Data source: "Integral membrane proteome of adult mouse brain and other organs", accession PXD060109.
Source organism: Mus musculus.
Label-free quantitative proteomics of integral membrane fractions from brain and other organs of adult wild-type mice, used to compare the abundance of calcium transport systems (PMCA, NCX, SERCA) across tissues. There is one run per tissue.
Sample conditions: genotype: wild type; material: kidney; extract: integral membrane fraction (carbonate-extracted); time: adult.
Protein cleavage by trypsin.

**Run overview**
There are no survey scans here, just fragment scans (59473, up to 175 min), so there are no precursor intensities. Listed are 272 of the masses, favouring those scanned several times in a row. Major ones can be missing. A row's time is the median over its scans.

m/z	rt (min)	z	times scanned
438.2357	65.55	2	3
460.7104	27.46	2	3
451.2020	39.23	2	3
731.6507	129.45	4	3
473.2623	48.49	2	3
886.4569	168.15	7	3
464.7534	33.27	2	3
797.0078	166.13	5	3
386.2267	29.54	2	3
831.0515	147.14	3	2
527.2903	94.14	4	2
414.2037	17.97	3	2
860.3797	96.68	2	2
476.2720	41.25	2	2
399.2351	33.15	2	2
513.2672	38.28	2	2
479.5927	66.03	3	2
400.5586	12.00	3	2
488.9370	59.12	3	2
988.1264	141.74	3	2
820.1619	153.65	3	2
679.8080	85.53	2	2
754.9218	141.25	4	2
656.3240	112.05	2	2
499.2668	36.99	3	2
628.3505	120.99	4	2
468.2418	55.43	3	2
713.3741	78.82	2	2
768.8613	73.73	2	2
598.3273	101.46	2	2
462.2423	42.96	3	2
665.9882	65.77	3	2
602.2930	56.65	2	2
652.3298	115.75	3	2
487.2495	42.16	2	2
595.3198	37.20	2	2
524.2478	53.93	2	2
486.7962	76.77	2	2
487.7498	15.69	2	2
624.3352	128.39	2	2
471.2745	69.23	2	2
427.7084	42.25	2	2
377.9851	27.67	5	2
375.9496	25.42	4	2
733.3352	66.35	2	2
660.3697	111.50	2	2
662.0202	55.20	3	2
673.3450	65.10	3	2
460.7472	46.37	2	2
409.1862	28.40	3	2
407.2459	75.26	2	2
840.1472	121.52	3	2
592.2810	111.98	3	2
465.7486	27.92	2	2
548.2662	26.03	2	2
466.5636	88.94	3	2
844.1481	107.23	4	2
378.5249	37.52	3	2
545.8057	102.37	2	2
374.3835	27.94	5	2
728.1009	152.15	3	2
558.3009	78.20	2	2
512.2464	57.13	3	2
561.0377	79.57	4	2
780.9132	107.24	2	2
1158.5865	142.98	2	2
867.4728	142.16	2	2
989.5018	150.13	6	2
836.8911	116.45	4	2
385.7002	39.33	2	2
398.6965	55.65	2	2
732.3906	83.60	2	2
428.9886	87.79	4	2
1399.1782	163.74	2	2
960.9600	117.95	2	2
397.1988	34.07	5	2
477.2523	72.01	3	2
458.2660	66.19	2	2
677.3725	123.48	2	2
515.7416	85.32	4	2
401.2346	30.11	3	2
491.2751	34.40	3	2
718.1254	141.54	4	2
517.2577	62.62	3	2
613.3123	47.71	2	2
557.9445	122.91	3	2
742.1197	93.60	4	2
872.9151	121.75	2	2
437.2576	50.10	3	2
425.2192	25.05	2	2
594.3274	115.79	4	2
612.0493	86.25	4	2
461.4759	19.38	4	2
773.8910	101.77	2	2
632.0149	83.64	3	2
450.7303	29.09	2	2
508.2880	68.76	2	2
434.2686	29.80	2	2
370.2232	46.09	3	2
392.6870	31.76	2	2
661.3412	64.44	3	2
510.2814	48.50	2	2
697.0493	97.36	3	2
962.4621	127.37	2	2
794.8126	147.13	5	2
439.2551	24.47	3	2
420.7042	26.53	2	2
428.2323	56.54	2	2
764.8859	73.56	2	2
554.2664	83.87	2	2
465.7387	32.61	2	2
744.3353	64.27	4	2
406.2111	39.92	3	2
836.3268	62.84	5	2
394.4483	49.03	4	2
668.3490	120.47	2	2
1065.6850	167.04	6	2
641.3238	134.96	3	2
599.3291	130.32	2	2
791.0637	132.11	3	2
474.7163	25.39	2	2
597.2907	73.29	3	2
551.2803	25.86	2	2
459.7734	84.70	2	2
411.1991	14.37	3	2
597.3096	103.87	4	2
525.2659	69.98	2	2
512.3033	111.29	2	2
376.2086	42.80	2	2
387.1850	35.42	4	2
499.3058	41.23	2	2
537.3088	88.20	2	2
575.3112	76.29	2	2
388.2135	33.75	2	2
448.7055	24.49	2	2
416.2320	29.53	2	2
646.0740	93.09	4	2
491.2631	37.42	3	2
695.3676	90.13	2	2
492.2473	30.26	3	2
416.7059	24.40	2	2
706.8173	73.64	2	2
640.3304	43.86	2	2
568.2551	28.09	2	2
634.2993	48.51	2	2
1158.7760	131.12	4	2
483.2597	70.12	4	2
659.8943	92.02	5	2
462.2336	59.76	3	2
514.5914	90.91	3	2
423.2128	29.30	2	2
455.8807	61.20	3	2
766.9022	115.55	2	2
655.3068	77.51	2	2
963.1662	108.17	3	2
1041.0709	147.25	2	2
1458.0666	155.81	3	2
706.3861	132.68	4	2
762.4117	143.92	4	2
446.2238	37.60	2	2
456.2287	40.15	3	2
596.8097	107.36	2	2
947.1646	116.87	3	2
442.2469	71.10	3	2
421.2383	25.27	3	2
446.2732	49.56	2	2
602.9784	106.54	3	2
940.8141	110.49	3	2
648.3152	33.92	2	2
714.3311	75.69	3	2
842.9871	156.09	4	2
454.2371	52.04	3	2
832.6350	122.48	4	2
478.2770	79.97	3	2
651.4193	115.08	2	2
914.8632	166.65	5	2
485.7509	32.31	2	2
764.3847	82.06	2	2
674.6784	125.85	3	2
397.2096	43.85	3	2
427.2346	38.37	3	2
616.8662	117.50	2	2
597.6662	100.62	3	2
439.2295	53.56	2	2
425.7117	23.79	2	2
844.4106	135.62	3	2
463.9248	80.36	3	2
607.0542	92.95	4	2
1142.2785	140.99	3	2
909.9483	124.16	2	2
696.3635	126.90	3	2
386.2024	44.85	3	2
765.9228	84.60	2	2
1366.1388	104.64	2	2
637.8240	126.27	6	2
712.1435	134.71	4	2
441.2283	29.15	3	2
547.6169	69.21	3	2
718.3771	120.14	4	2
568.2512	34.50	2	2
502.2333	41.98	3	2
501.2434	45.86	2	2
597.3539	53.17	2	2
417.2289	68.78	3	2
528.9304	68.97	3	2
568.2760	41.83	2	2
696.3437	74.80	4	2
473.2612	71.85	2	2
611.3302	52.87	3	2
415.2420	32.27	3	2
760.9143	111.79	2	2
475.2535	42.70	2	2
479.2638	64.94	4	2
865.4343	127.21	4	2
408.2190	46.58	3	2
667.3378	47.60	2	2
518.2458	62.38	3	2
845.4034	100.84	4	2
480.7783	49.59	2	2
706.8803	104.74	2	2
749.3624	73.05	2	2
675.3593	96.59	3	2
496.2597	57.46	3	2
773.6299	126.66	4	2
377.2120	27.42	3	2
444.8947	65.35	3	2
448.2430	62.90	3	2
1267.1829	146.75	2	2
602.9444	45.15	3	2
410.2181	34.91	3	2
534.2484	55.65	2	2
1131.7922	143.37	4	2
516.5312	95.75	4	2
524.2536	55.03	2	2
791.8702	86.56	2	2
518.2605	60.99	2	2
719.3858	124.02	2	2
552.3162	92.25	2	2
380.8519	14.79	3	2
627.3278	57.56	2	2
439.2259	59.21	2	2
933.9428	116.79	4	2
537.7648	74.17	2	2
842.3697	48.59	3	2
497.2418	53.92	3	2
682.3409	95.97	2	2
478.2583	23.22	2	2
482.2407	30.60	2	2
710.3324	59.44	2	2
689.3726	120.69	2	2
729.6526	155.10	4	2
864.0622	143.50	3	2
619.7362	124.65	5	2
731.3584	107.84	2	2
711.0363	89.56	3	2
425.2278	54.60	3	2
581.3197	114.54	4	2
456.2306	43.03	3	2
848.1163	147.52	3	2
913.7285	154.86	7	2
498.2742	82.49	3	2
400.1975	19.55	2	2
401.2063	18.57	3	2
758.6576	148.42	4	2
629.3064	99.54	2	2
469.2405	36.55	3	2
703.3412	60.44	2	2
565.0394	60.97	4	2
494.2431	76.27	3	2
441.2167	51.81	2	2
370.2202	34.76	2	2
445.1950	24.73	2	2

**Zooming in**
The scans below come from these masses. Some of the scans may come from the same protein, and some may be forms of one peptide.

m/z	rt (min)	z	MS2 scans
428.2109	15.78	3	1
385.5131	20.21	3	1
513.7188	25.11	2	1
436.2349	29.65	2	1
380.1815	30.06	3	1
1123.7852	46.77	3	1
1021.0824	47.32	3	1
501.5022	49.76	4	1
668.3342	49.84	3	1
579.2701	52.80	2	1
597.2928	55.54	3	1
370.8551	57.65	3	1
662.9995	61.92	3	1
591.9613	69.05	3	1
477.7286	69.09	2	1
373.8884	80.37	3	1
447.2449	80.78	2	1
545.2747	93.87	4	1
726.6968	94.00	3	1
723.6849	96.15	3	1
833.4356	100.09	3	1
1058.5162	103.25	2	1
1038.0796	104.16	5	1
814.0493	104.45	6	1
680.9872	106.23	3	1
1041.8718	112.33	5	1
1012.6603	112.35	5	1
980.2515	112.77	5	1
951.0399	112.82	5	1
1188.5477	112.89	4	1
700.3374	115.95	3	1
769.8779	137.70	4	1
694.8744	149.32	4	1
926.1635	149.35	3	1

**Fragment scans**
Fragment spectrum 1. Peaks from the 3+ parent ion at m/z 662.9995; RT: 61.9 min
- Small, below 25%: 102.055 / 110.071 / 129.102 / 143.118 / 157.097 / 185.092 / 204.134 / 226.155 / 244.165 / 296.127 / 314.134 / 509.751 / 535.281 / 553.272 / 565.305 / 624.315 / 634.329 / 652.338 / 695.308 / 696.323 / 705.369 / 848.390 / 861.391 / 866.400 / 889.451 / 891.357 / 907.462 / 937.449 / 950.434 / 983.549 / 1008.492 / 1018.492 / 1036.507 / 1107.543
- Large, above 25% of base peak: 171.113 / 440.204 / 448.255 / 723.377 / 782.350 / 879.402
Fragment ions: 244.165 = y2; 983.549 = y9; 891.357 = b8; 129.102 = y1-H2O; 226.155 = y2-H2O; 102.055 = Imm-E
Peptide call: GRSESQMDITDINAPKPK
Confidence in the match: 60%
Source protein: Neprilysin (Mme, Q61391), if the peptide is right
Further peaks fit a co-eluting peptide: VASVAHSAPSEAPSC[Carbamidomethyl]SPFGK, 3+, precursor 662.65. Ions: 171.113 = b2; 204.134 = y2; 448.255 = y4; 652.338 = b7; 723.377 = b8; 782.350 = y7; 879.402 = y8; 907.462 = b10; 950.434 = y9; 1036.507 = b11; 1107.543 = b12

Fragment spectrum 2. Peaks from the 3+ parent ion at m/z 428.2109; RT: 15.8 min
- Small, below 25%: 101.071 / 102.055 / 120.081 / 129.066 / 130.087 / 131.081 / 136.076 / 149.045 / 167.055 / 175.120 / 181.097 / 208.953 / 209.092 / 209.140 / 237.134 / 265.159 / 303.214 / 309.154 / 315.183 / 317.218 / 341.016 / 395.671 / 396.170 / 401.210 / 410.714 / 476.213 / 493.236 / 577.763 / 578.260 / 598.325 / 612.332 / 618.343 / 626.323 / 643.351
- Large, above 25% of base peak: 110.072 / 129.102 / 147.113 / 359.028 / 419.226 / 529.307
Fragment ions: 147.113 = y1; 303.214 = y2; 529.307 = y4; 265.159 = y4^2; 643.351 = y5; 577.763 = y9^2; 493.236 = b4; 129.102 = y1-H2O; 130.087 = y1-NH3; 626.323 = y5-NH3; 476.213 = b4-NH3; 102.055 = Imm-E; 136.076 = Imm-Y; 578.260 = y9^2 iso1
Peptide call: KNSYM[Oxidation]NPERK
Confidence in the match: 99%
Source protein: Neprilysin (Mme, Q61391)

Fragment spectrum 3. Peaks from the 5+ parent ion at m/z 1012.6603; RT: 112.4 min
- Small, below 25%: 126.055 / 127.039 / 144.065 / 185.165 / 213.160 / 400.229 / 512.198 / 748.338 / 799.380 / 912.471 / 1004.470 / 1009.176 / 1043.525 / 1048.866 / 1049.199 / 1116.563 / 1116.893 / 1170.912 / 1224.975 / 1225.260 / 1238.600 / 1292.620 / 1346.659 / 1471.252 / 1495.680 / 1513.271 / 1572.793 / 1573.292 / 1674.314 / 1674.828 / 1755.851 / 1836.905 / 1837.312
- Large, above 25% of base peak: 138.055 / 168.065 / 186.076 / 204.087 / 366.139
Fragment ions: -
Peptide call: unknown

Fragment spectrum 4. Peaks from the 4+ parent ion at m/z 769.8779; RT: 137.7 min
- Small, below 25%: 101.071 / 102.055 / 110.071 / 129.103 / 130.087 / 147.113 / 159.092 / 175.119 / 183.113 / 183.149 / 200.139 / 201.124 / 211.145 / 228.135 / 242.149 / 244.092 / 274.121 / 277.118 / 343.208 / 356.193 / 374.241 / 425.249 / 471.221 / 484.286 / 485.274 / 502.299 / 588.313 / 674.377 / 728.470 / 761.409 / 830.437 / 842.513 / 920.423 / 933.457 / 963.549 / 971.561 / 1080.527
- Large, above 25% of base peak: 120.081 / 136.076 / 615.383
Fragment ions: 147.113 = y1; 374.241 = y3; 502.299 = y4; 615.383 = y5; 728.470 = y6; 842.513 = y7; 971.561 = y8; 228.135 = b2; 471.221 = b4; 129.103 = y1-H2O; 130.087 = y1-NH3; 484.286 = y4-H2O; 485.274 = y4-NH3; 200.139 = a2; 242.149 = internal IQ; 244.092 = internal NE; 277.118 = internal FE; 356.193 = internal IQN; 101.071 = Imm-Q; 102.055 = Imm-E; 120.081 = Imm-F; 136.076 = Imm-Y
Peptide call: LNNEYLELNYREDEYFENIIQNLK
Confidence in the match: 90%
Source protein: Neprilysin (Mme, Q61391)

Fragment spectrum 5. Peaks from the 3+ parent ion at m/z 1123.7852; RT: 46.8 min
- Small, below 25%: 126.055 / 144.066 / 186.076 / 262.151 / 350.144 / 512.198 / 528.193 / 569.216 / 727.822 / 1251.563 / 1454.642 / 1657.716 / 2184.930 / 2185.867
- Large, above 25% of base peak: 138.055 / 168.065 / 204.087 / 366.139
Fragment ions: -
Peptide call: unidentified

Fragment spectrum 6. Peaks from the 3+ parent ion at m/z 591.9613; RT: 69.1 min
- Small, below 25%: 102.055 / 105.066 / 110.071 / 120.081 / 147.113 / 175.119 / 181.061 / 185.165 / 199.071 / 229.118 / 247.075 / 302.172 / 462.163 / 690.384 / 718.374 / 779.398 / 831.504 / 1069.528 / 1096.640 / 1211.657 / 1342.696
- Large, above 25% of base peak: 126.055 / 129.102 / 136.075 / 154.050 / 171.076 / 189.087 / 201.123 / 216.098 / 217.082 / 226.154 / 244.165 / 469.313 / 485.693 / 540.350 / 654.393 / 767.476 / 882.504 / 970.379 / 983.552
Fragment ions: 147.113 = y1; 244.165 = y2; 469.313 = y4; 540.350 = y5; 654.393 = y6; 767.476 = y7; 882.504 = y8; 983.552 = y9; 1096.640 = y10; 1211.657 = y11; 1342.696 = y12; 779.398 = y14^2; 217.082 = b2; 129.102 = y1-H2O; 226.154 = y2-H2O; 199.071 = b2-H2O; 189.087 = a2; 201.123 = internal DI-CO; 216.098 = internal SQ; 229.118 = internal DI; 247.075 = internal MD; 462.163 = internal SQMD; 102.055 = Imm-E
Peptide call: SESQMDITDINAPKPK
Confidence in the match: 99%
Source protein: Neprilysin (Mme, Q61391)

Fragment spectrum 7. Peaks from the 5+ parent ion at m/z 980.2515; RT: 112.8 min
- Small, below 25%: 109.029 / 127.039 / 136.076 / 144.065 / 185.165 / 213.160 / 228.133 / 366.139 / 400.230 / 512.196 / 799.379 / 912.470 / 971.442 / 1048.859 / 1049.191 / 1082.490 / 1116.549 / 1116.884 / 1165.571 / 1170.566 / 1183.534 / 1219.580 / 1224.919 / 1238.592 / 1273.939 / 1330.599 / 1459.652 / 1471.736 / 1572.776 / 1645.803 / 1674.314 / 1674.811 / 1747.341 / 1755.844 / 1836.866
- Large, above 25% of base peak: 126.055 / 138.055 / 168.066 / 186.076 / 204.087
Fragment ions: -
Peptide call: not identified

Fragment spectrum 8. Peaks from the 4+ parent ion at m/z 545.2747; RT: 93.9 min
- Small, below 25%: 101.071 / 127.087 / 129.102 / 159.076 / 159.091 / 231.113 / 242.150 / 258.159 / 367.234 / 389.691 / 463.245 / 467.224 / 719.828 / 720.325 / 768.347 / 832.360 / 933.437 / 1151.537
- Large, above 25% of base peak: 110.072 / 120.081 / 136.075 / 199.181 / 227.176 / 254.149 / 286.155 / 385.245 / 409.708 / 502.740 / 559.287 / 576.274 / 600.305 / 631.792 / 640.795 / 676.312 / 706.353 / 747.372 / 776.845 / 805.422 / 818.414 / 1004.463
Fragment ions: 463.245 = y3; 600.305 = y4; 747.372 = y5; 818.414 = y6; 409.708 = y6^2; 933.437 = y7; 467.224 = y7^2; 502.740 = y8^2; 1151.537 = y9; 576.274 = y9^2; 640.795 = y10^2; 676.312 = y11^2; 719.828 = y12^2; 776.845 = y13^2; 227.176 = b2; 385.245 = b4; 129.102 = y1-H2O; 631.792 = y10-H2O^2; 832.360 = y14-NH3^2; 367.234 = b4-H2O; 199.181 = a2; 159.076 = internal GT; 242.150 = internal LQ; 101.071 = Imm-Q; 110.072 = Imm-H; 120.081 = Imm-F; 720.325 = y12^2 iso1
Peptide call: IIGTLQNSAEFADAFHC[Carbamidomethyl]RK
Confidence in the match: 99%
Source protein: Neprilysin (Mme, Q61391)

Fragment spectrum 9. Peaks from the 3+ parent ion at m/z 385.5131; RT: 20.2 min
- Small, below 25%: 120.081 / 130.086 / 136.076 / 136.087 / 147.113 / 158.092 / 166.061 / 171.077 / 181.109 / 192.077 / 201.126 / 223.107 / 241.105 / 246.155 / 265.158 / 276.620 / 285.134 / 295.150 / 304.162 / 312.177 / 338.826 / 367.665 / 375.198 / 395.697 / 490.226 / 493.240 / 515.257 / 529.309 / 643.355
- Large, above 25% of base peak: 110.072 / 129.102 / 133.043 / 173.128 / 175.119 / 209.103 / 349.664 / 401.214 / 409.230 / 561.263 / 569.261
Compared with scan 2, this peptide measures about 128.09 Da lighter. Shared peaks include scan 2's b4. Moved by the same mass: that scan's y2 to 175.119 (y1 here), y4 to 401.214 (y3 here), y5 to 515.257 (y4 here).
Fragment ions: 175.119 = y1; 304.162 = y2; 401.214 = y3; 515.257 = y4; 493.240 = b4; 158.092 = y1-NH3; 136.076 = Imm-Y
Peptide call: KNSYM[Oxidation]NPER
Confidence in the match: 65%
Also possible: NSYM[Oxidation]NPERK, 20%
More than one peptide fits the precursor and some of the fragments.

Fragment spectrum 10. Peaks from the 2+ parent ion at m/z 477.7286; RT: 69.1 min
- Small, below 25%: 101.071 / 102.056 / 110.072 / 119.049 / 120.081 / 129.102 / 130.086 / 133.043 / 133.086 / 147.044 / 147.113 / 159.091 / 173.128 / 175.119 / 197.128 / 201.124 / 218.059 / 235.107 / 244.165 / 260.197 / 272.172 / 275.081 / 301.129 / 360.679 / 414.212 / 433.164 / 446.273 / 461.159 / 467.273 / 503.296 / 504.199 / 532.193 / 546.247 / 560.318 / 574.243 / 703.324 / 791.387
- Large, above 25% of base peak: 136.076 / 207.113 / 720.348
Fragment ions: 147.113 = y1; 260.197 = y2; 446.273 = y3; 503.296 = y4; 560.318 = y5; 720.348 = y6; 360.679 = y6^2; 791.387 = y7; 235.107 = b2; 129.102 = y1-H2O; 130.086 = y1-NH3; 703.324 = y6-NH3; 207.113 = a2; 218.059 = internal C[Carbamidomethyl]G; 275.081 = internal C[Carbamidomethyl]GG; 301.129 = internal GGW; 414.212 = internal GGWL; 461.159 = internal C[Carbamidomethyl]GGW; 133.043 = Imm-C(cam); 136.076 = Imm-Y; 159.091 = Imm-W
Peptide call: YAC[Carbamidomethyl]GGWLK
Confidence in the match: 50%
Also possible: YAC[Carbamidomethyl]GGWIK, 50%
Mass alone cannot separate the I and L versions.
Source protein: Neprilysin (Mme, Q61391) (or a close relative)

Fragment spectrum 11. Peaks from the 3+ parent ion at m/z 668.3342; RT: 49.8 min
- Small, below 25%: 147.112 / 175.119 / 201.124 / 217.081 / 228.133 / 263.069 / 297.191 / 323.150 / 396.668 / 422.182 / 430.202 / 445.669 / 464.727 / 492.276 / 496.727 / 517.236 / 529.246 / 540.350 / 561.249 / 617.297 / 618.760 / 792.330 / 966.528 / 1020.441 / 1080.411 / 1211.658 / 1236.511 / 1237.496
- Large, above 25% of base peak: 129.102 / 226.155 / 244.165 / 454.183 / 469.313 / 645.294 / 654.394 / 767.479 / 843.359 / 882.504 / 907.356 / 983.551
Against scan 6, this peptide measures about 229.12 Da heavier. The peaks in common include that scan's y2, y4, y5, y6, y7, y8, y9 and y11.
Fragment ions: 147.112 = y1; 244.165 = y2; 469.313 = y4; 540.350 = y5; 654.394 = y6; 767.479 = y7; 882.504 = y8; 983.551 = y9; 492.276 = y9^2; 1211.658 = y11; 430.202 = b4; 517.236 = b5; 645.294 = b6; 323.150 = b6^2; 792.330 = b7; 396.668 = b7^2; 907.356 = b8; 454.183 = b8^2; 1020.441 = b9; 561.249 = b10^2; 1236.511 = b11; 618.760 = b11^2; 129.102 = y1-H2O; 226.155 = y2-H2O; 966.528 = y9-NH3; 843.359 = b8-CH4SO; 445.669 = b8-NH3^2; 617.297 = a6; 217.081 = internal SE; 228.133 = internal IN; 263.069 = internal M[Oxidation]D; 297.191 = internal APK
Peptide call: GRSESQM[Oxidation]DITDINAPKPK
Confidence in the match: 99%
Source protein: Neprilysin (Mme, Q61391)

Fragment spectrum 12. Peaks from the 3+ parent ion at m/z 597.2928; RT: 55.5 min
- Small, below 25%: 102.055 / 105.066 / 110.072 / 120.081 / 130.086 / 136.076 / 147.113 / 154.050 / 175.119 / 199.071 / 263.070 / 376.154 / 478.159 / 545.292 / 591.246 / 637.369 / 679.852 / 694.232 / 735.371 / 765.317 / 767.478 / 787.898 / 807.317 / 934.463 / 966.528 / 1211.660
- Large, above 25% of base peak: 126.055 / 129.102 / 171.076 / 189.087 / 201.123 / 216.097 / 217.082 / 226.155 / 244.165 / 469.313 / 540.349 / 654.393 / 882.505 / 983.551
Compared with scan 6, this peptide measures about 15.99 Da heavier. Shared peaks include that scan's y2, y4, y5, y6, y7, y8, y9 and y11.
Fragment ions: 147.113 = y1; 244.165 = y2; 469.313 = y4; 540.349 = y5; 654.393 = y6; 767.478 = y7; 882.505 = y8; 983.551 = y9; 1211.660 = y11; 679.852 = y12^2; 217.082 = b2; 694.232 = b6; 807.317 = b7; 129.102 = y1-H2O; 130.086 = y1-NH3; 226.155 = y2-H2O; 637.369 = y6-NH3; 966.528 = y9-NH3; 735.371 = y13-NH3^2; 199.071 = b2-H2O; 189.087 = a2; 216.097 = internal SQ; 263.070 = internal M[Oxidation]D; 376.154 = internal M[Oxidation]DI; 478.159 = internal SQM[Oxidation]D; 102.055 = Imm-E
Peptide call: SESQM[Oxidation]DITDINAPKPK
Confidence in the match: 99%
Source protein: Neprilysin (Mme, Q61391)

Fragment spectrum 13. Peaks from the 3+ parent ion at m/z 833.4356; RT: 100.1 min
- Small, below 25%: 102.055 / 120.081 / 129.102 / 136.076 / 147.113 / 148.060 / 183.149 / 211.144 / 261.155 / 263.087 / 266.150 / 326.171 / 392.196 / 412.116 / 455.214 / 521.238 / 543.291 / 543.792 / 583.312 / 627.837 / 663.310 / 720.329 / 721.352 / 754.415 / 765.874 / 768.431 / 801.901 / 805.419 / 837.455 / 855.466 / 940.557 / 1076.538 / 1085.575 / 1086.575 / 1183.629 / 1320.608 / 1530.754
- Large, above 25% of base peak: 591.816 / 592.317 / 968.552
Fragment ions: 147.113 = y1; 261.155 = y2; 392.196 = y3; 521.238 = y4; 721.352 = y6; 1076.538 = y9; 1320.608 = y11; 1530.754 = y13; 765.874 = y13^2; 768.431 = b6; 855.466 = b7; 968.552 = b8; 129.102 = y1-H2O; 837.455 = b7-H2O; 940.557 = a8; 326.171 = internal PID; 455.214 = internal PIDE; 102.055 = Imm-E
Peptide call: LIRQEQSLPIDENQLSLEMNK
Confidence in the match: 99%
Source protein: Neprilysin (Mme, Q61391)

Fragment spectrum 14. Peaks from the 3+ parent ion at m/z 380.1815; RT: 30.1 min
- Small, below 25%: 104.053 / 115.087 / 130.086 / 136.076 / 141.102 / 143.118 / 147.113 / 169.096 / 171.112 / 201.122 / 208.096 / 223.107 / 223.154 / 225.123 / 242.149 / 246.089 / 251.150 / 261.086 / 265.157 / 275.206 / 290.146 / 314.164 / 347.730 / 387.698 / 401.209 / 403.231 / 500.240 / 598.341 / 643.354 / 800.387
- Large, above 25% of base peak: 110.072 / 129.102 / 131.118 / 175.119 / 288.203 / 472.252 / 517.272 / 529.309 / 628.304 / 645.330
Against scan 2, the neutral mass is about 144.09 Da lighter. The peaks in common include scan 2's y1, y4, y4^2 and y5.
Fragment ions: 147.113 = y1; 529.309 = y4; 265.157 = y4^2; 643.354 = y5; 387.698 = y6^2; 129.102 = y1-H2O; 130.086 = y1-NH3; 104.053 = Imm-M; 136.076 = Imm-Y
Peptide call: NSYMNPERK
Confidence in the match: 99%
Source protein: Neprilysin (Mme, Q61391)

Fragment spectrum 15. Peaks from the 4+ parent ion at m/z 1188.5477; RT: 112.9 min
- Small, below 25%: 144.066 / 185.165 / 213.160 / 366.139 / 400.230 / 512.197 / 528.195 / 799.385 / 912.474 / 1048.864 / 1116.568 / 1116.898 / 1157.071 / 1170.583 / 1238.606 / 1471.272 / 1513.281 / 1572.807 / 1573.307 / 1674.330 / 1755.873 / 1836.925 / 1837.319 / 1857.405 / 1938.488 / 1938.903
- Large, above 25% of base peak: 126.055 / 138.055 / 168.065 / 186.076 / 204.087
Fragment ions: -
Peptide call: unknown

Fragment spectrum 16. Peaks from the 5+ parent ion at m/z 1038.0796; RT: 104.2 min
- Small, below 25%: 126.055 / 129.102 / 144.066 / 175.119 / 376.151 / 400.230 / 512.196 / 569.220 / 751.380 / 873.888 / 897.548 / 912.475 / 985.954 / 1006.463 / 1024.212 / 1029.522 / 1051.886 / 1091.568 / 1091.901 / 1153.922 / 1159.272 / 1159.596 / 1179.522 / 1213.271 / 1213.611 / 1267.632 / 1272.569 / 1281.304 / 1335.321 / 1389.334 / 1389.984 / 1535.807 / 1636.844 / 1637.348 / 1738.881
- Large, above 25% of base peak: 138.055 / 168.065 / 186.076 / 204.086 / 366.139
Fragment ions: -
Peptide call: not identified

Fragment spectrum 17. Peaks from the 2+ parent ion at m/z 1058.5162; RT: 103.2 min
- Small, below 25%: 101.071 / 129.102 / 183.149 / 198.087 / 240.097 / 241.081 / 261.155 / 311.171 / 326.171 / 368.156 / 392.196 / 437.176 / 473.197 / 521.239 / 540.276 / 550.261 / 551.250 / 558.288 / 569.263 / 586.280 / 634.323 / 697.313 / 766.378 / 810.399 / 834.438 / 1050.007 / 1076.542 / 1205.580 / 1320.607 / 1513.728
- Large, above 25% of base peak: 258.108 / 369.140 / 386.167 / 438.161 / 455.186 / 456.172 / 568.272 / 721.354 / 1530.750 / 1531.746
Relative to scan 13, the neutral mass is about 382.27 Da lighter. Recurring here: scan 13's y2, y3, y4, y6, y9, y11 and y13. Shifted by that mass: that scan's b6 to 386.167 (b3 here), b7 to 473.197 (b4 here), b8 to 586.280 (b5 here).
Fragment ions: 261.155 = y2; 392.196 = y3; 521.239 = y4; 634.323 = y5; 721.354 = y6; 834.438 = y7; 1076.542 = y9; 1205.580 = y10; 1320.607 = y11; 1530.750 = y13; 258.108 = b2; 386.167 = b3; 473.197 = b4; 586.280 = b5; 129.102 = y1-H2O; 1513.728 = y13-NH3; 240.097 = b2-H2O; 241.081 = b2-NH3; 368.156 = b3-H2O; 369.140 = b3-NH3; 455.186 = b4-H2O; 456.172 = b4-NH3; 568.272 = b5-H2O; 101.071 = a1; 558.288 = a5; 1050.007 = prec-NH3^2; 326.171 = internal PID; 697.313 = internal PIDENQ; 1531.746 = y13 iso1
Peptide call: QEQSLPIDENQLSLEMNK
Confidence in the match: 99%
Source protein: Neprilysin (Mme, Q61391)

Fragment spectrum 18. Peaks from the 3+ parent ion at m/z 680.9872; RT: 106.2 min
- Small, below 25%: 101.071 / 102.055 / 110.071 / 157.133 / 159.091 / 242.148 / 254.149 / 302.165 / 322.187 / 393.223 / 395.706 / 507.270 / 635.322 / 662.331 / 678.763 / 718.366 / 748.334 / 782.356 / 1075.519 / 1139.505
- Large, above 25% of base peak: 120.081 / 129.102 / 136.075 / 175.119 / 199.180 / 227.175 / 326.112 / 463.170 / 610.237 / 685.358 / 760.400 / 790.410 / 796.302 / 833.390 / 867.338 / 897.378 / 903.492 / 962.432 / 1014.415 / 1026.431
Fragment ions: 175.119 = y1; 326.112 = y2; 463.170 = y3; 610.237 = y4; 796.302 = y6; 867.338 = y7; 1014.415 = y8; 227.175 = b2; 199.180 = a2; 242.148 = internal LQ; 101.071 = Imm-Q; 102.055 = Imm-E; 110.071 = Imm-H; 120.081 = Imm-F
Peptide call: IIGTLQNSAEFADAFHC[Trioxidation]R
Confidence in the match: 40%
Source protein: Neprilysin (Mme, Q61391), if the peptide is right

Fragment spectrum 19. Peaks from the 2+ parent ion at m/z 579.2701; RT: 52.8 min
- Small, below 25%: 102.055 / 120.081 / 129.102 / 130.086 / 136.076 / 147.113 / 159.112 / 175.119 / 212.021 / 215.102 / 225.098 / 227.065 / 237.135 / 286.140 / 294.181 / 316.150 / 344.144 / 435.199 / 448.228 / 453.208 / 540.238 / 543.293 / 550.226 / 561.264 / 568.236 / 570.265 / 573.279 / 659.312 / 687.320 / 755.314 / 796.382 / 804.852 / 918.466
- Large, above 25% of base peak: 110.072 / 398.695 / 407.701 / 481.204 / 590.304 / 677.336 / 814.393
Fragment ions: 175.119 = y1; 590.304 = y5; 677.336 = y6; 814.393 = y7; 407.701 = y7^2; 344.144 = b3; 481.204 = b4; 568.236 = b5; 573.279 = y5-NH3; 796.382 = y7-H2O; 398.695 = y7-H2O^2; 448.228 = y8-H2O^2; 227.065 = b2-H2O; 550.226 = b5-H2O; 102.055 = a1; 316.150 = a3; 453.208 = a4; 540.238 = a5; 570.265 = prec-H2O^2; 215.102 = internal DV; 225.098 = internal HS; 237.135 = internal VH; 110.072 = Imm-H; 120.081 = Imm-F
Peptide call: [Formyl]-TDVHSPGNFR
Confidence in the match: 40%
Source protein: Neprilysin (Mme, Q61391), if the peptide is right

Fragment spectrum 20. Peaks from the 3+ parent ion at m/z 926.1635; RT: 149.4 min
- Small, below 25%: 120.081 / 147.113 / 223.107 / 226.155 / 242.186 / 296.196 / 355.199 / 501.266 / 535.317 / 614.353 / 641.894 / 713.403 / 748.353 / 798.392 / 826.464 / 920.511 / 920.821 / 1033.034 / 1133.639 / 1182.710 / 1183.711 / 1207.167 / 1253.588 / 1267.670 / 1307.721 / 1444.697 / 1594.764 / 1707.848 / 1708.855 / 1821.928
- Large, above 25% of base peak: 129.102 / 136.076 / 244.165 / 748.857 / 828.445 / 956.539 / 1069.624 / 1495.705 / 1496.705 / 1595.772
Fragment ions: 147.113 = y1; 244.165 = y2; 501.266 = y4; 614.353 = y5; 828.445 = y7; 956.539 = y8; 1069.624 = y9; 535.317 = y9^2; 1182.710 = y10; 1253.588 = b10; 1495.705 = b12; 748.353 = b12^2; 1594.764 = b13; 1707.848 = b14; 129.102 = y1-H2O; 226.155 = y2-H2O; 355.199 = y3-H2O; 223.107 = a2; 242.186 = internal LK; 120.081 = Imm-F; 136.076 = Imm-Y; 748.857 = b12^2 iso1; 1183.711 = y10 iso1; 1496.705 = b12 iso1; 1595.772 = b13 iso1
Peptide call: YSNFDILRDELEVILKDVLQEPK
Confidence in the match: 90%
Source protein: Neprilysin (Mme, Q61391)

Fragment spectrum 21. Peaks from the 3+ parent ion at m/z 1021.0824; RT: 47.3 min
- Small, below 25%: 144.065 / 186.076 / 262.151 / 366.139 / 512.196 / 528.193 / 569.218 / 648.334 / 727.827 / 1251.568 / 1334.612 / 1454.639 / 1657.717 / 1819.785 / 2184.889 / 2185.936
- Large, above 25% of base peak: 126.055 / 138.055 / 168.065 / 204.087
Fragment ions: 262.151 = y2; 648.334 = y6; 138.055 = oxonium HexNAc fragment; 144.065 = oxonium HexNAc fragment; 168.065 = oxonium HexNAc-2H2O; 186.076 = oxonium HexNAc-H2O; 204.087 = oxonium HexNAc; 366.139 = oxonium HexHexNAc; 512.196 = oxonium HexHexNAcFuc; 528.193 = oxonium Hex2HexNAc; 727.827 = Y1^2; 1251.568 = Y0; 1454.639 = Y1; 1657.717 = Y2; 1819.785 = Y3
Peptide call: SC[Carbamidomethyl]IN[Glycan:HexNAc5Hex4Fuc1]ESAIDSR
Confidence in the match: 90%
Source protein: Neprilysin (Mme, Q61391)

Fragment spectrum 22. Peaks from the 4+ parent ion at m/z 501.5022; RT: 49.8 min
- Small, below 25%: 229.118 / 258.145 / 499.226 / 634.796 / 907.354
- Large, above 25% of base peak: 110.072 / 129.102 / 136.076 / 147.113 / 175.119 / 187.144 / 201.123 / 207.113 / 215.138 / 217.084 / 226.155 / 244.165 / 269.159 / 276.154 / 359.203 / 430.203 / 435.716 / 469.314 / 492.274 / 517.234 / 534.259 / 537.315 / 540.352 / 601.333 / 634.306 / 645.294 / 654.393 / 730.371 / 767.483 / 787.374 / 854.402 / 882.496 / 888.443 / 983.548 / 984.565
Same neutral mass as scan 11, in a different charge state and at about the same time. Recurring here: that scan's y2, y4, y5, y6, y7, y8, y9 and y9^2.
Fragment ions: 147.113 = y1; 244.165 = y2; 469.314 = y4; 540.352 = y5; 654.393 = y6; 767.483 = y7; 882.496 = y8; 983.548 = y9; 492.274 = y9^2; 430.203 = b4; 517.234 = b5; 645.294 = b6; 907.354 = b8; 129.102 = y1-H2O; 226.155 = y2-H2O; 499.226 = b5-H2O
Peptide call: GRSESQM[Oxidation]DITDINAPKPK
Confidence in the match: 99%
Source protein: Neprilysin (Mme, Q61391)
Further peaks fit a co-eluting peptide: LGTEEISPR, 2+, precursor 501.27. Ions: 175.119 = y1; 359.203 = y3; 601.333 = y5; 730.371 = y6; 888.443 = y8

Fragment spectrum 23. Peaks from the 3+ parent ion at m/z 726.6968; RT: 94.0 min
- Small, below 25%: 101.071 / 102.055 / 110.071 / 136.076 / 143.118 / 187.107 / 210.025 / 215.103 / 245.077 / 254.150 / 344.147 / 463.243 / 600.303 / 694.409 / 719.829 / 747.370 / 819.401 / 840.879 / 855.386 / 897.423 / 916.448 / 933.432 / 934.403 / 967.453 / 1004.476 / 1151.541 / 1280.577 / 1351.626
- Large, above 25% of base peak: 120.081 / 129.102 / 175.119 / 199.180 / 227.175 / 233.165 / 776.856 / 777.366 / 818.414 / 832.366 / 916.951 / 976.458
The same neutral mass as scan 8, in a different charge state and at about the same time. Shared peaks include scan 8's y3, y4, y5, y6, y7, y9, y12^2 and y13^2.
Fragment ions: 463.243 = y3; 600.303 = y4; 747.370 = y5; 818.414 = y6; 933.432 = y7; 1004.476 = y8; 1151.541 = y9; 1280.577 = y10; 1351.626 = y11; 719.829 = y12^2; 776.856 = y13^2; 840.879 = y14^2; 897.423 = y15^2; 976.458 = y17^2; 227.175 = b2; 129.102 = y1-H2O; 832.366 = y14-NH3^2; 967.453 = y17-H2O^2; 199.180 = a2; 101.071 = Imm-Q; 102.055 = Imm-E; 110.071 = Imm-H; 120.081 = Imm-F
Peptide call: IIGTLQNSAEFADAFHC[Carbamidomethyl]RK
Confidence in the match: 99%
Source protein: Neprilysin (Mme, Q61391)

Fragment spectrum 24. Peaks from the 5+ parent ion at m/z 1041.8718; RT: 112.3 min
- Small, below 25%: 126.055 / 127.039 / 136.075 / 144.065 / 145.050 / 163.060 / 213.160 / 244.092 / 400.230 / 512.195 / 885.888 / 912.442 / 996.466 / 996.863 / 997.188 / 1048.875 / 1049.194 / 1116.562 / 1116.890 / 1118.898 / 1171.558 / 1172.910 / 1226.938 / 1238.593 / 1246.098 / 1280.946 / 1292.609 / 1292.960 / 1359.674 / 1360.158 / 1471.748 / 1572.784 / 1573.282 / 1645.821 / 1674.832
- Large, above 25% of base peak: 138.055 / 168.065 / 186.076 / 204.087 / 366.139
Fragment ions: -
Peptide call: unassigned

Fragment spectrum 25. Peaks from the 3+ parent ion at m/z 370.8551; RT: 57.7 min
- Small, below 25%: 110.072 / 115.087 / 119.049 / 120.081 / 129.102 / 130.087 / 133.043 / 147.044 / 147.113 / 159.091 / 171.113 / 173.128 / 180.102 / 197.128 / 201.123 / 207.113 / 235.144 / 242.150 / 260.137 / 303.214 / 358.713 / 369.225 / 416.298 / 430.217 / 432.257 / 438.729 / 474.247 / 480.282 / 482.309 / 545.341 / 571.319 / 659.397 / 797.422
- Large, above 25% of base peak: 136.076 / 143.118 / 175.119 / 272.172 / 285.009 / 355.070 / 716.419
Fragment ions: 175.119 = y1; 303.214 = y2; 416.298 = y3; 659.397 = y5; 716.419 = y6; 358.713 = y6^2; 438.729 = y7^2; 474.247 = y8^2; 430.217 = y7-NH3^2; 207.113 = a2; 133.043 = Imm-C(cam); 136.076 = Imm-Y; 159.091 = Imm-W
Peptide call: YAC[Carbamidomethyl]GGWLKR
Confidence in the match: 99%
Source protein: Neprilysin (Mme, Q61391)

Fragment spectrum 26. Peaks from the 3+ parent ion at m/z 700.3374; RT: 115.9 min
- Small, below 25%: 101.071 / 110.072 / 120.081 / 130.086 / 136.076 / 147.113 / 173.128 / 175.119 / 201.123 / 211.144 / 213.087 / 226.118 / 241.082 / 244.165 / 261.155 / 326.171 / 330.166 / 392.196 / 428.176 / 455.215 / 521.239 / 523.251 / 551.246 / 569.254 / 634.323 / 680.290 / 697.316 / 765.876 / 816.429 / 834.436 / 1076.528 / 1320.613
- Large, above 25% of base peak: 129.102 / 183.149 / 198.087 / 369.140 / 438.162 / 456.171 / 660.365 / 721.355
Against scan 17, this peptide measures about 17.03 Da lighter. Shared peaks include that scan's y2, y3, y4, y5, y6, y7 and y11. Shifted by that mass: scan 17's b2 to 241.082, b3 to 369.140, b4 to 456.171, b5 to 569.254.
Fragment ions: 147.113 = y1; 261.155 = y2; 392.196 = y3; 521.239 = y4; 634.323 = y5; 721.355 = y6; 834.436 = y7; 1320.613 = y11; 765.876 = y13^2; 241.082 = b2; 369.140 = b3; 456.171 = b4; 569.254 = b5; 129.102 = y1-H2O; 130.086 = y1-NH3; 816.429 = y7-H2O; 438.162 = b4-H2O; 551.246 = b5-H2O; 213.087 = a2; 428.176 = a4; 173.128 = internal SL-CO; 183.149 = internal LP-CO; 201.123 = internal SL; 211.144 = internal LP; 326.171 = internal PID; 330.166 = internal SLE; 455.215 = internal PIDE; 697.316 = internal PIDENQ; 101.071 = Imm-Q
Peptide call: [Gln->pyro-Glu]-QEQSLPIDENQLSLEMNK
Confidence in the match: 99%
Source protein: Neprilysin (Mme, Q61391)

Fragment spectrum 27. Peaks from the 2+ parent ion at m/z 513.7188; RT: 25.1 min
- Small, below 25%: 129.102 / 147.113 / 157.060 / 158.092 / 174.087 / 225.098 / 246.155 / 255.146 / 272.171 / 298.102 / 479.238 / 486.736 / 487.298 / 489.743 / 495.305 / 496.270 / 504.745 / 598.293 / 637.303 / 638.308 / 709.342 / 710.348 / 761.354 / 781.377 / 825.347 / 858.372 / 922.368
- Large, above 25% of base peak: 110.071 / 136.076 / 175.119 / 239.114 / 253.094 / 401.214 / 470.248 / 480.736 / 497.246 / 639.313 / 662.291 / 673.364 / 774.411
Fragment ions: 175.119 = y1; 401.214 = y3; 662.291 = y5; 825.347 = y6; 158.092 = y1-NH3; 497.246 = y4-H2O; 598.293 = y5-CH4SO; 761.354 = y6-CH4SO; 174.087 = a2; 136.076 = Imm-Y
Peptide call: NSYM[Oxidation]NPER
Confidence in the match: 99%
Source protein: Neprilysin (Mme, Q61391)

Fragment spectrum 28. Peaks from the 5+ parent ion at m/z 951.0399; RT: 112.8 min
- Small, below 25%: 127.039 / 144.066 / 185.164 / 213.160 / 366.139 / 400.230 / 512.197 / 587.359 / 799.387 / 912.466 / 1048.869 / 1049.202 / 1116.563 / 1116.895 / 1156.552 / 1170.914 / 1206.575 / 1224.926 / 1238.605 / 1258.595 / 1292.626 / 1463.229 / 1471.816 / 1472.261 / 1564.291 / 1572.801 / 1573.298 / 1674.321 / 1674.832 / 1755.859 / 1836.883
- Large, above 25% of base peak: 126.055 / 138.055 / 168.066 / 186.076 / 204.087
Fragment ions: 400.230 = y3; 799.387 = y6; 912.466 = y7; 213.160 = b2; 587.359 = b5; 185.164 = a2; 138.055 = oxonium HexNAc fragment; 144.066 = oxonium HexNAc fragment; 168.066 = oxonium HexNAc-2H2O; 186.076 = oxonium HexNAc-H2O; 204.087 = oxonium HexNAc; 366.139 = oxonium HexHexNAc; 512.197 = oxonium HexHexNAcFuc; 1048.869 = Y1^3; 1116.563 = Y2^3; 1572.801 = Y1^2; 1674.321 = Y2^2; 1049.202 = Y1^3 iso1; 1116.895 = Y2^3 iso1; 1573.298 = Y1^2 iso1
Peptide call: VLINFFVGTDDKN[Glycan:HexNAc5Hex4Fuc1]STQHIIHFDQPR
Confidence in the match: 90%
Source protein: Neprilysin (Mme, Q61391)

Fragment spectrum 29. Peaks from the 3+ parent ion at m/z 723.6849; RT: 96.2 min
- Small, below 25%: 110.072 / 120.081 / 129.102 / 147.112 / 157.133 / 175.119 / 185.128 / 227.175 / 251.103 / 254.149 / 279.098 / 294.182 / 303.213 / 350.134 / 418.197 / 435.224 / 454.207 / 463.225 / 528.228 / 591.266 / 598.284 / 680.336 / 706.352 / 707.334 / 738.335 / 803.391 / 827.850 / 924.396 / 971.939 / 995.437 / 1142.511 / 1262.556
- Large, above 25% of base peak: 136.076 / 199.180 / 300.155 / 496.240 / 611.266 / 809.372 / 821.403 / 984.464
Relative to scan 23, the neutral mass is about 9.04 Da lighter. The peaks in common include that scan's b2. Moved by the same mass: that scan's y3 to 454.207, y4 to 591.266, y5 to 738.335, y6 to 809.372, y7 to 924.396.
Fragment ions: 147.112 = y1; 303.213 = y2; 454.207 = y3; 591.266 = y4; 738.335 = y5; 809.372 = y6; 924.396 = y7; 995.437 = y8; 1142.511 = y9; 971.939 = y17^2; 227.175 = b2; 129.102 = y1-H2O; 827.850 = y14-NH3^2; 199.180 = a2; 110.072 = Imm-H; 120.081 = Imm-F
Peptide call: IIGTLQNSAEFADAFHC[Trioxidation]RK
Confidence in the match: 90%
Source protein: Neprilysin (Mme, Q61391)

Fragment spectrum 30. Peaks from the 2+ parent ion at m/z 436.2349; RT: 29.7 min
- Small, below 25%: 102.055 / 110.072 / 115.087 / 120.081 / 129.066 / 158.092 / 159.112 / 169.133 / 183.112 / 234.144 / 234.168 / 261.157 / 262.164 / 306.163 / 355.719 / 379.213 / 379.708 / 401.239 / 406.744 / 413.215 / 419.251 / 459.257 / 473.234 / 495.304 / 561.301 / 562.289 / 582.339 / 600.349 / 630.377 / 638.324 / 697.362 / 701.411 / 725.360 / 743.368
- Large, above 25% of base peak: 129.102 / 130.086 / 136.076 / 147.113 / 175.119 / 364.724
Fragment ions: 147.113 = y1; 234.144 = y2; 459.257 = y5; 364.724 = y7^2; 413.215 = b3; 638.324 = b6; 725.360 = b7; 129.102 = y1-H2O; 130.086 = y1-NH3; 355.719 = y7-H2O^2; 697.362 = a7
Peptide call: [Formyl]-DLRPAGSK
Confidence in the match: 85%
Source protein: Very-long-chain enoyl-CoA reductase (Tecr, Q9CY27)

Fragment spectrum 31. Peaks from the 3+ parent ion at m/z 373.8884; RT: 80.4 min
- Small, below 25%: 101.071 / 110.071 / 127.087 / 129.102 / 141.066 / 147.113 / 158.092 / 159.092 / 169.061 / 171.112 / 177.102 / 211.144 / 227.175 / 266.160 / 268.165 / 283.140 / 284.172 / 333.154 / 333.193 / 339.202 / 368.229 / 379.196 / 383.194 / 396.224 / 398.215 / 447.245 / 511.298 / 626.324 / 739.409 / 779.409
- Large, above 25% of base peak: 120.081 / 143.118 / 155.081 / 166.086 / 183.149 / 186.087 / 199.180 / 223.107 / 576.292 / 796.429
Fragment ions: 147.113 = y1; 284.172 = y2; 398.215 = y3; 511.298 = y4; 626.324 = y5; 739.409 = y6; 796.429 = y7; 447.245 = y8^2; 227.175 = b2; 129.102 = y1-H2O; 266.160 = y2-H2O; 779.409 = y7-NH3; 199.180 = a2; 268.165 = internal LPG; 383.194 = internal PGLD; 110.071 = Imm-H
Peptide call: LLPGLDLNHK
Confidence in the match: 99%
Source protein: Neprilysin (Mme, Q61391)

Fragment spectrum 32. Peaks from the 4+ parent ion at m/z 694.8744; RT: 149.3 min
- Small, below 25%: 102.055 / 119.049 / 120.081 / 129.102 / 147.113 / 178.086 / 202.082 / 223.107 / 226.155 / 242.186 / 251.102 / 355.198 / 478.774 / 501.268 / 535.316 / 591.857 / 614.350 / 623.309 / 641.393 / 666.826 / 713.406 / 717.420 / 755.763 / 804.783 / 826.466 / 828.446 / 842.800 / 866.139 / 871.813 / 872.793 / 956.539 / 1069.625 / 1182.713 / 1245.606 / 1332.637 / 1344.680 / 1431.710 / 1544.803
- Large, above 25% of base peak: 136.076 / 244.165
The same neutral mass as scan 20, in a different charge state and at about the same time. Recurring here: scan 20's y2, y4, y5, y7, y8, y9, y9^2 and y10.
Fragment ions: 147.113 = y1; 244.165 = y2; 501.268 = y4; 614.350 = y5; 828.446 = y7; 956.539 = y8; 478.774 = y8^2; 1069.625 = y9; 535.316 = y9^2; 1182.713 = y10; 591.857 = y10^2; 641.393 = y11^2; 717.420 = y18^3; 755.763 = y19^3; 804.783 = y20^3; 842.800 = y21^3; 871.813 = y22^3; 251.102 = b2; 129.102 = y1-H2O; 226.155 = y2-H2O; 355.198 = y3-H2O; 223.107 = a2; 202.082 = internal SN; 242.186 = internal LK; 102.055 = Imm-E; 120.081 = Imm-F; 136.076 = Imm-Y
Peptide call: YSNFDILRDELEVILKDVLQEPK
Confidence in the match: 99%
Source protein: Neprilysin (Mme, Q61391)

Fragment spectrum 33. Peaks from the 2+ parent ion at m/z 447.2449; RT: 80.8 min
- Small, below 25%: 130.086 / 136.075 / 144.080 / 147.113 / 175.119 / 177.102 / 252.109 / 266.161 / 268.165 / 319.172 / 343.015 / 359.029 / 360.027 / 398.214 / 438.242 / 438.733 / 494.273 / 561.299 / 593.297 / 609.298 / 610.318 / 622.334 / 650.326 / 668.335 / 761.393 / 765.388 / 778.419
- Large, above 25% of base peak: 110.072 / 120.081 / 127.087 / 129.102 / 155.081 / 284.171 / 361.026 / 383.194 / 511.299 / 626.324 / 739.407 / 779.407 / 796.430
Relative to scan 31, the neutral mass is about 226.17 Da lighter. The peaks in common include that scan's y1, y2, y3, y4, y5, y6 and y7.
Fragment ions: 147.113 = y1; 284.171 = y2; 398.214 = y3; 511.299 = y4; 626.324 = y5; 739.407 = y6; 796.430 = y7; 155.081 = b2; 268.165 = b3; 383.194 = b4; 610.318 = b6; 129.102 = y1-H2O; 130.086 = y1-NH3; 266.161 = y2-H2O; 494.273 = y4-NH3; 609.298 = y5-NH3; 778.419 = y7-H2O; 779.407 = y7-NH3; 593.297 = b6-NH3; 127.087 = a2; 438.242 = prec-H2O^2; 438.733 = prec-NH3^2; 252.109 = internal NH; 110.072 = Imm-H
Peptide call: PGLDLNHK
Confidence in the match: 99%
Source protein: Neprilysin (Mme, Q61391)

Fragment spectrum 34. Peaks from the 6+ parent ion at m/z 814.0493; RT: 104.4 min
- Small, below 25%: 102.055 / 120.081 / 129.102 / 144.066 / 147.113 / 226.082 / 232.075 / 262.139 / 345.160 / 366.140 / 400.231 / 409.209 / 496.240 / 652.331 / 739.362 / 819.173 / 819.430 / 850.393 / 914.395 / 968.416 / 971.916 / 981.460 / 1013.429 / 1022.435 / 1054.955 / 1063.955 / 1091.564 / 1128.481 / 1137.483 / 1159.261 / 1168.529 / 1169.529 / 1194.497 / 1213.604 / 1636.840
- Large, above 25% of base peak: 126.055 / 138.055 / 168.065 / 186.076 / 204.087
Fragment ions: -
Peptide call: unidentified

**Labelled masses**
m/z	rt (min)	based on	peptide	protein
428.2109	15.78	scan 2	KNSYM[Oxidation]NPERK	Mme
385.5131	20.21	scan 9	KNSYM[Oxidation]NPER (uncertain)	-
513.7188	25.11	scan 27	NSYM[Oxidation]NPER	Mme
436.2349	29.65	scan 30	[Formyl]-DLRPAGSK	Tecr
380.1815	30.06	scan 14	NSYMNPERK	Mme
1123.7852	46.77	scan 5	unassigned	-
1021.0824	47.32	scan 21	SC[Carbamidomethyl]IN[Glycan:HexNAc5Hex4Fuc1]ESAIDSR	Mme
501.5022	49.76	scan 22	GRSESQM[Oxidation]DITDINAPKPK	Mme
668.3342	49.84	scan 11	GRSESQM[Oxidation]DITDINAPKPK	Mme
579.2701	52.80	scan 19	[Formyl]-TDVHSPGNFR (only a guess)	Mme, if the peptide is right
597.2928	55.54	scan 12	SESQM[Oxidation]DITDINAPKPK	Mme
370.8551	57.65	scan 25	YAC[Carbamidomethyl]GGWLKR	Mme
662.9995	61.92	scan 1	GRSESQMDITDINAPKPK (uncertain)	Mme, if the peptide is right
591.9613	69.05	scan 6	SESQMDITDINAPKPK	Mme
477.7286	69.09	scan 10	YAC[Carbamidomethyl]GGWLK (I or L uncertain)	Mme (or a close relative)
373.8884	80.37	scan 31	LLPGLDLNHK	Mme
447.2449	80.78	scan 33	PGLDLNHK	Mme
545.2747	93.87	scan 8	IIGTLQNSAEFADAFHC[Carbamidomethyl]RK	Mme
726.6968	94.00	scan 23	IIGTLQNSAEFADAFHC[Carbamidomethyl]RK	Mme
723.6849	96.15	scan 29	IIGTLQNSAEFADAFHC[Trioxidation]RK	Mme
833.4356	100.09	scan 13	LIRQEQSLPIDENQLSLEMNK	Mme
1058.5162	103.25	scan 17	QEQSLPIDENQLSLEMNK	Mme
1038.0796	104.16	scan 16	unassigned	-
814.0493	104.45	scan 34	unassigned	-
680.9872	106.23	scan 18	IIGTLQNSAEFADAFHC[Trioxidation]R (only a guess)	Mme, if the peptide is right
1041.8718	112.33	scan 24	unassigned	-
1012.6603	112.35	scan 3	unassigned	-
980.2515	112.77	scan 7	unassigned	-
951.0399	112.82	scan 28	VLINFFVGTDDKN[Glycan:HexNAc5Hex4Fuc1]STQHIIHFDQPR	Mme
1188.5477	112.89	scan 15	unassigned	-
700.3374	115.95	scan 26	[Gln->pyro-Glu]-QEQSLPIDENQLSLEMNK	Mme
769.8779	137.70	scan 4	LNNEYLELNYREDEYFENIIQNLK	Mme
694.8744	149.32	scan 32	YSNFDILRDELEVILKDVLQEPK	Mme
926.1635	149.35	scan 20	YSNFDILRDELEVILKDVLQEPK	Mme

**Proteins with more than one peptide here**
- Scans 2, 4, 6, 8, 10, 11, 12, 13, 14, 17, 20, 21, 22, 23, 25, 26, 27, 28, 29, 31, 32 and 33: 16 peptides of Neprilysin (Mme, Q61391). These scans cover residues 2-19, 86-94, 104-126, 142-152, 199-223, 255-275, 493-516, 674-683 and 719-746 of its 750 residues. 1 of the peptides could also come from a close relative. Scans 1, 18 and 19 may belong here too.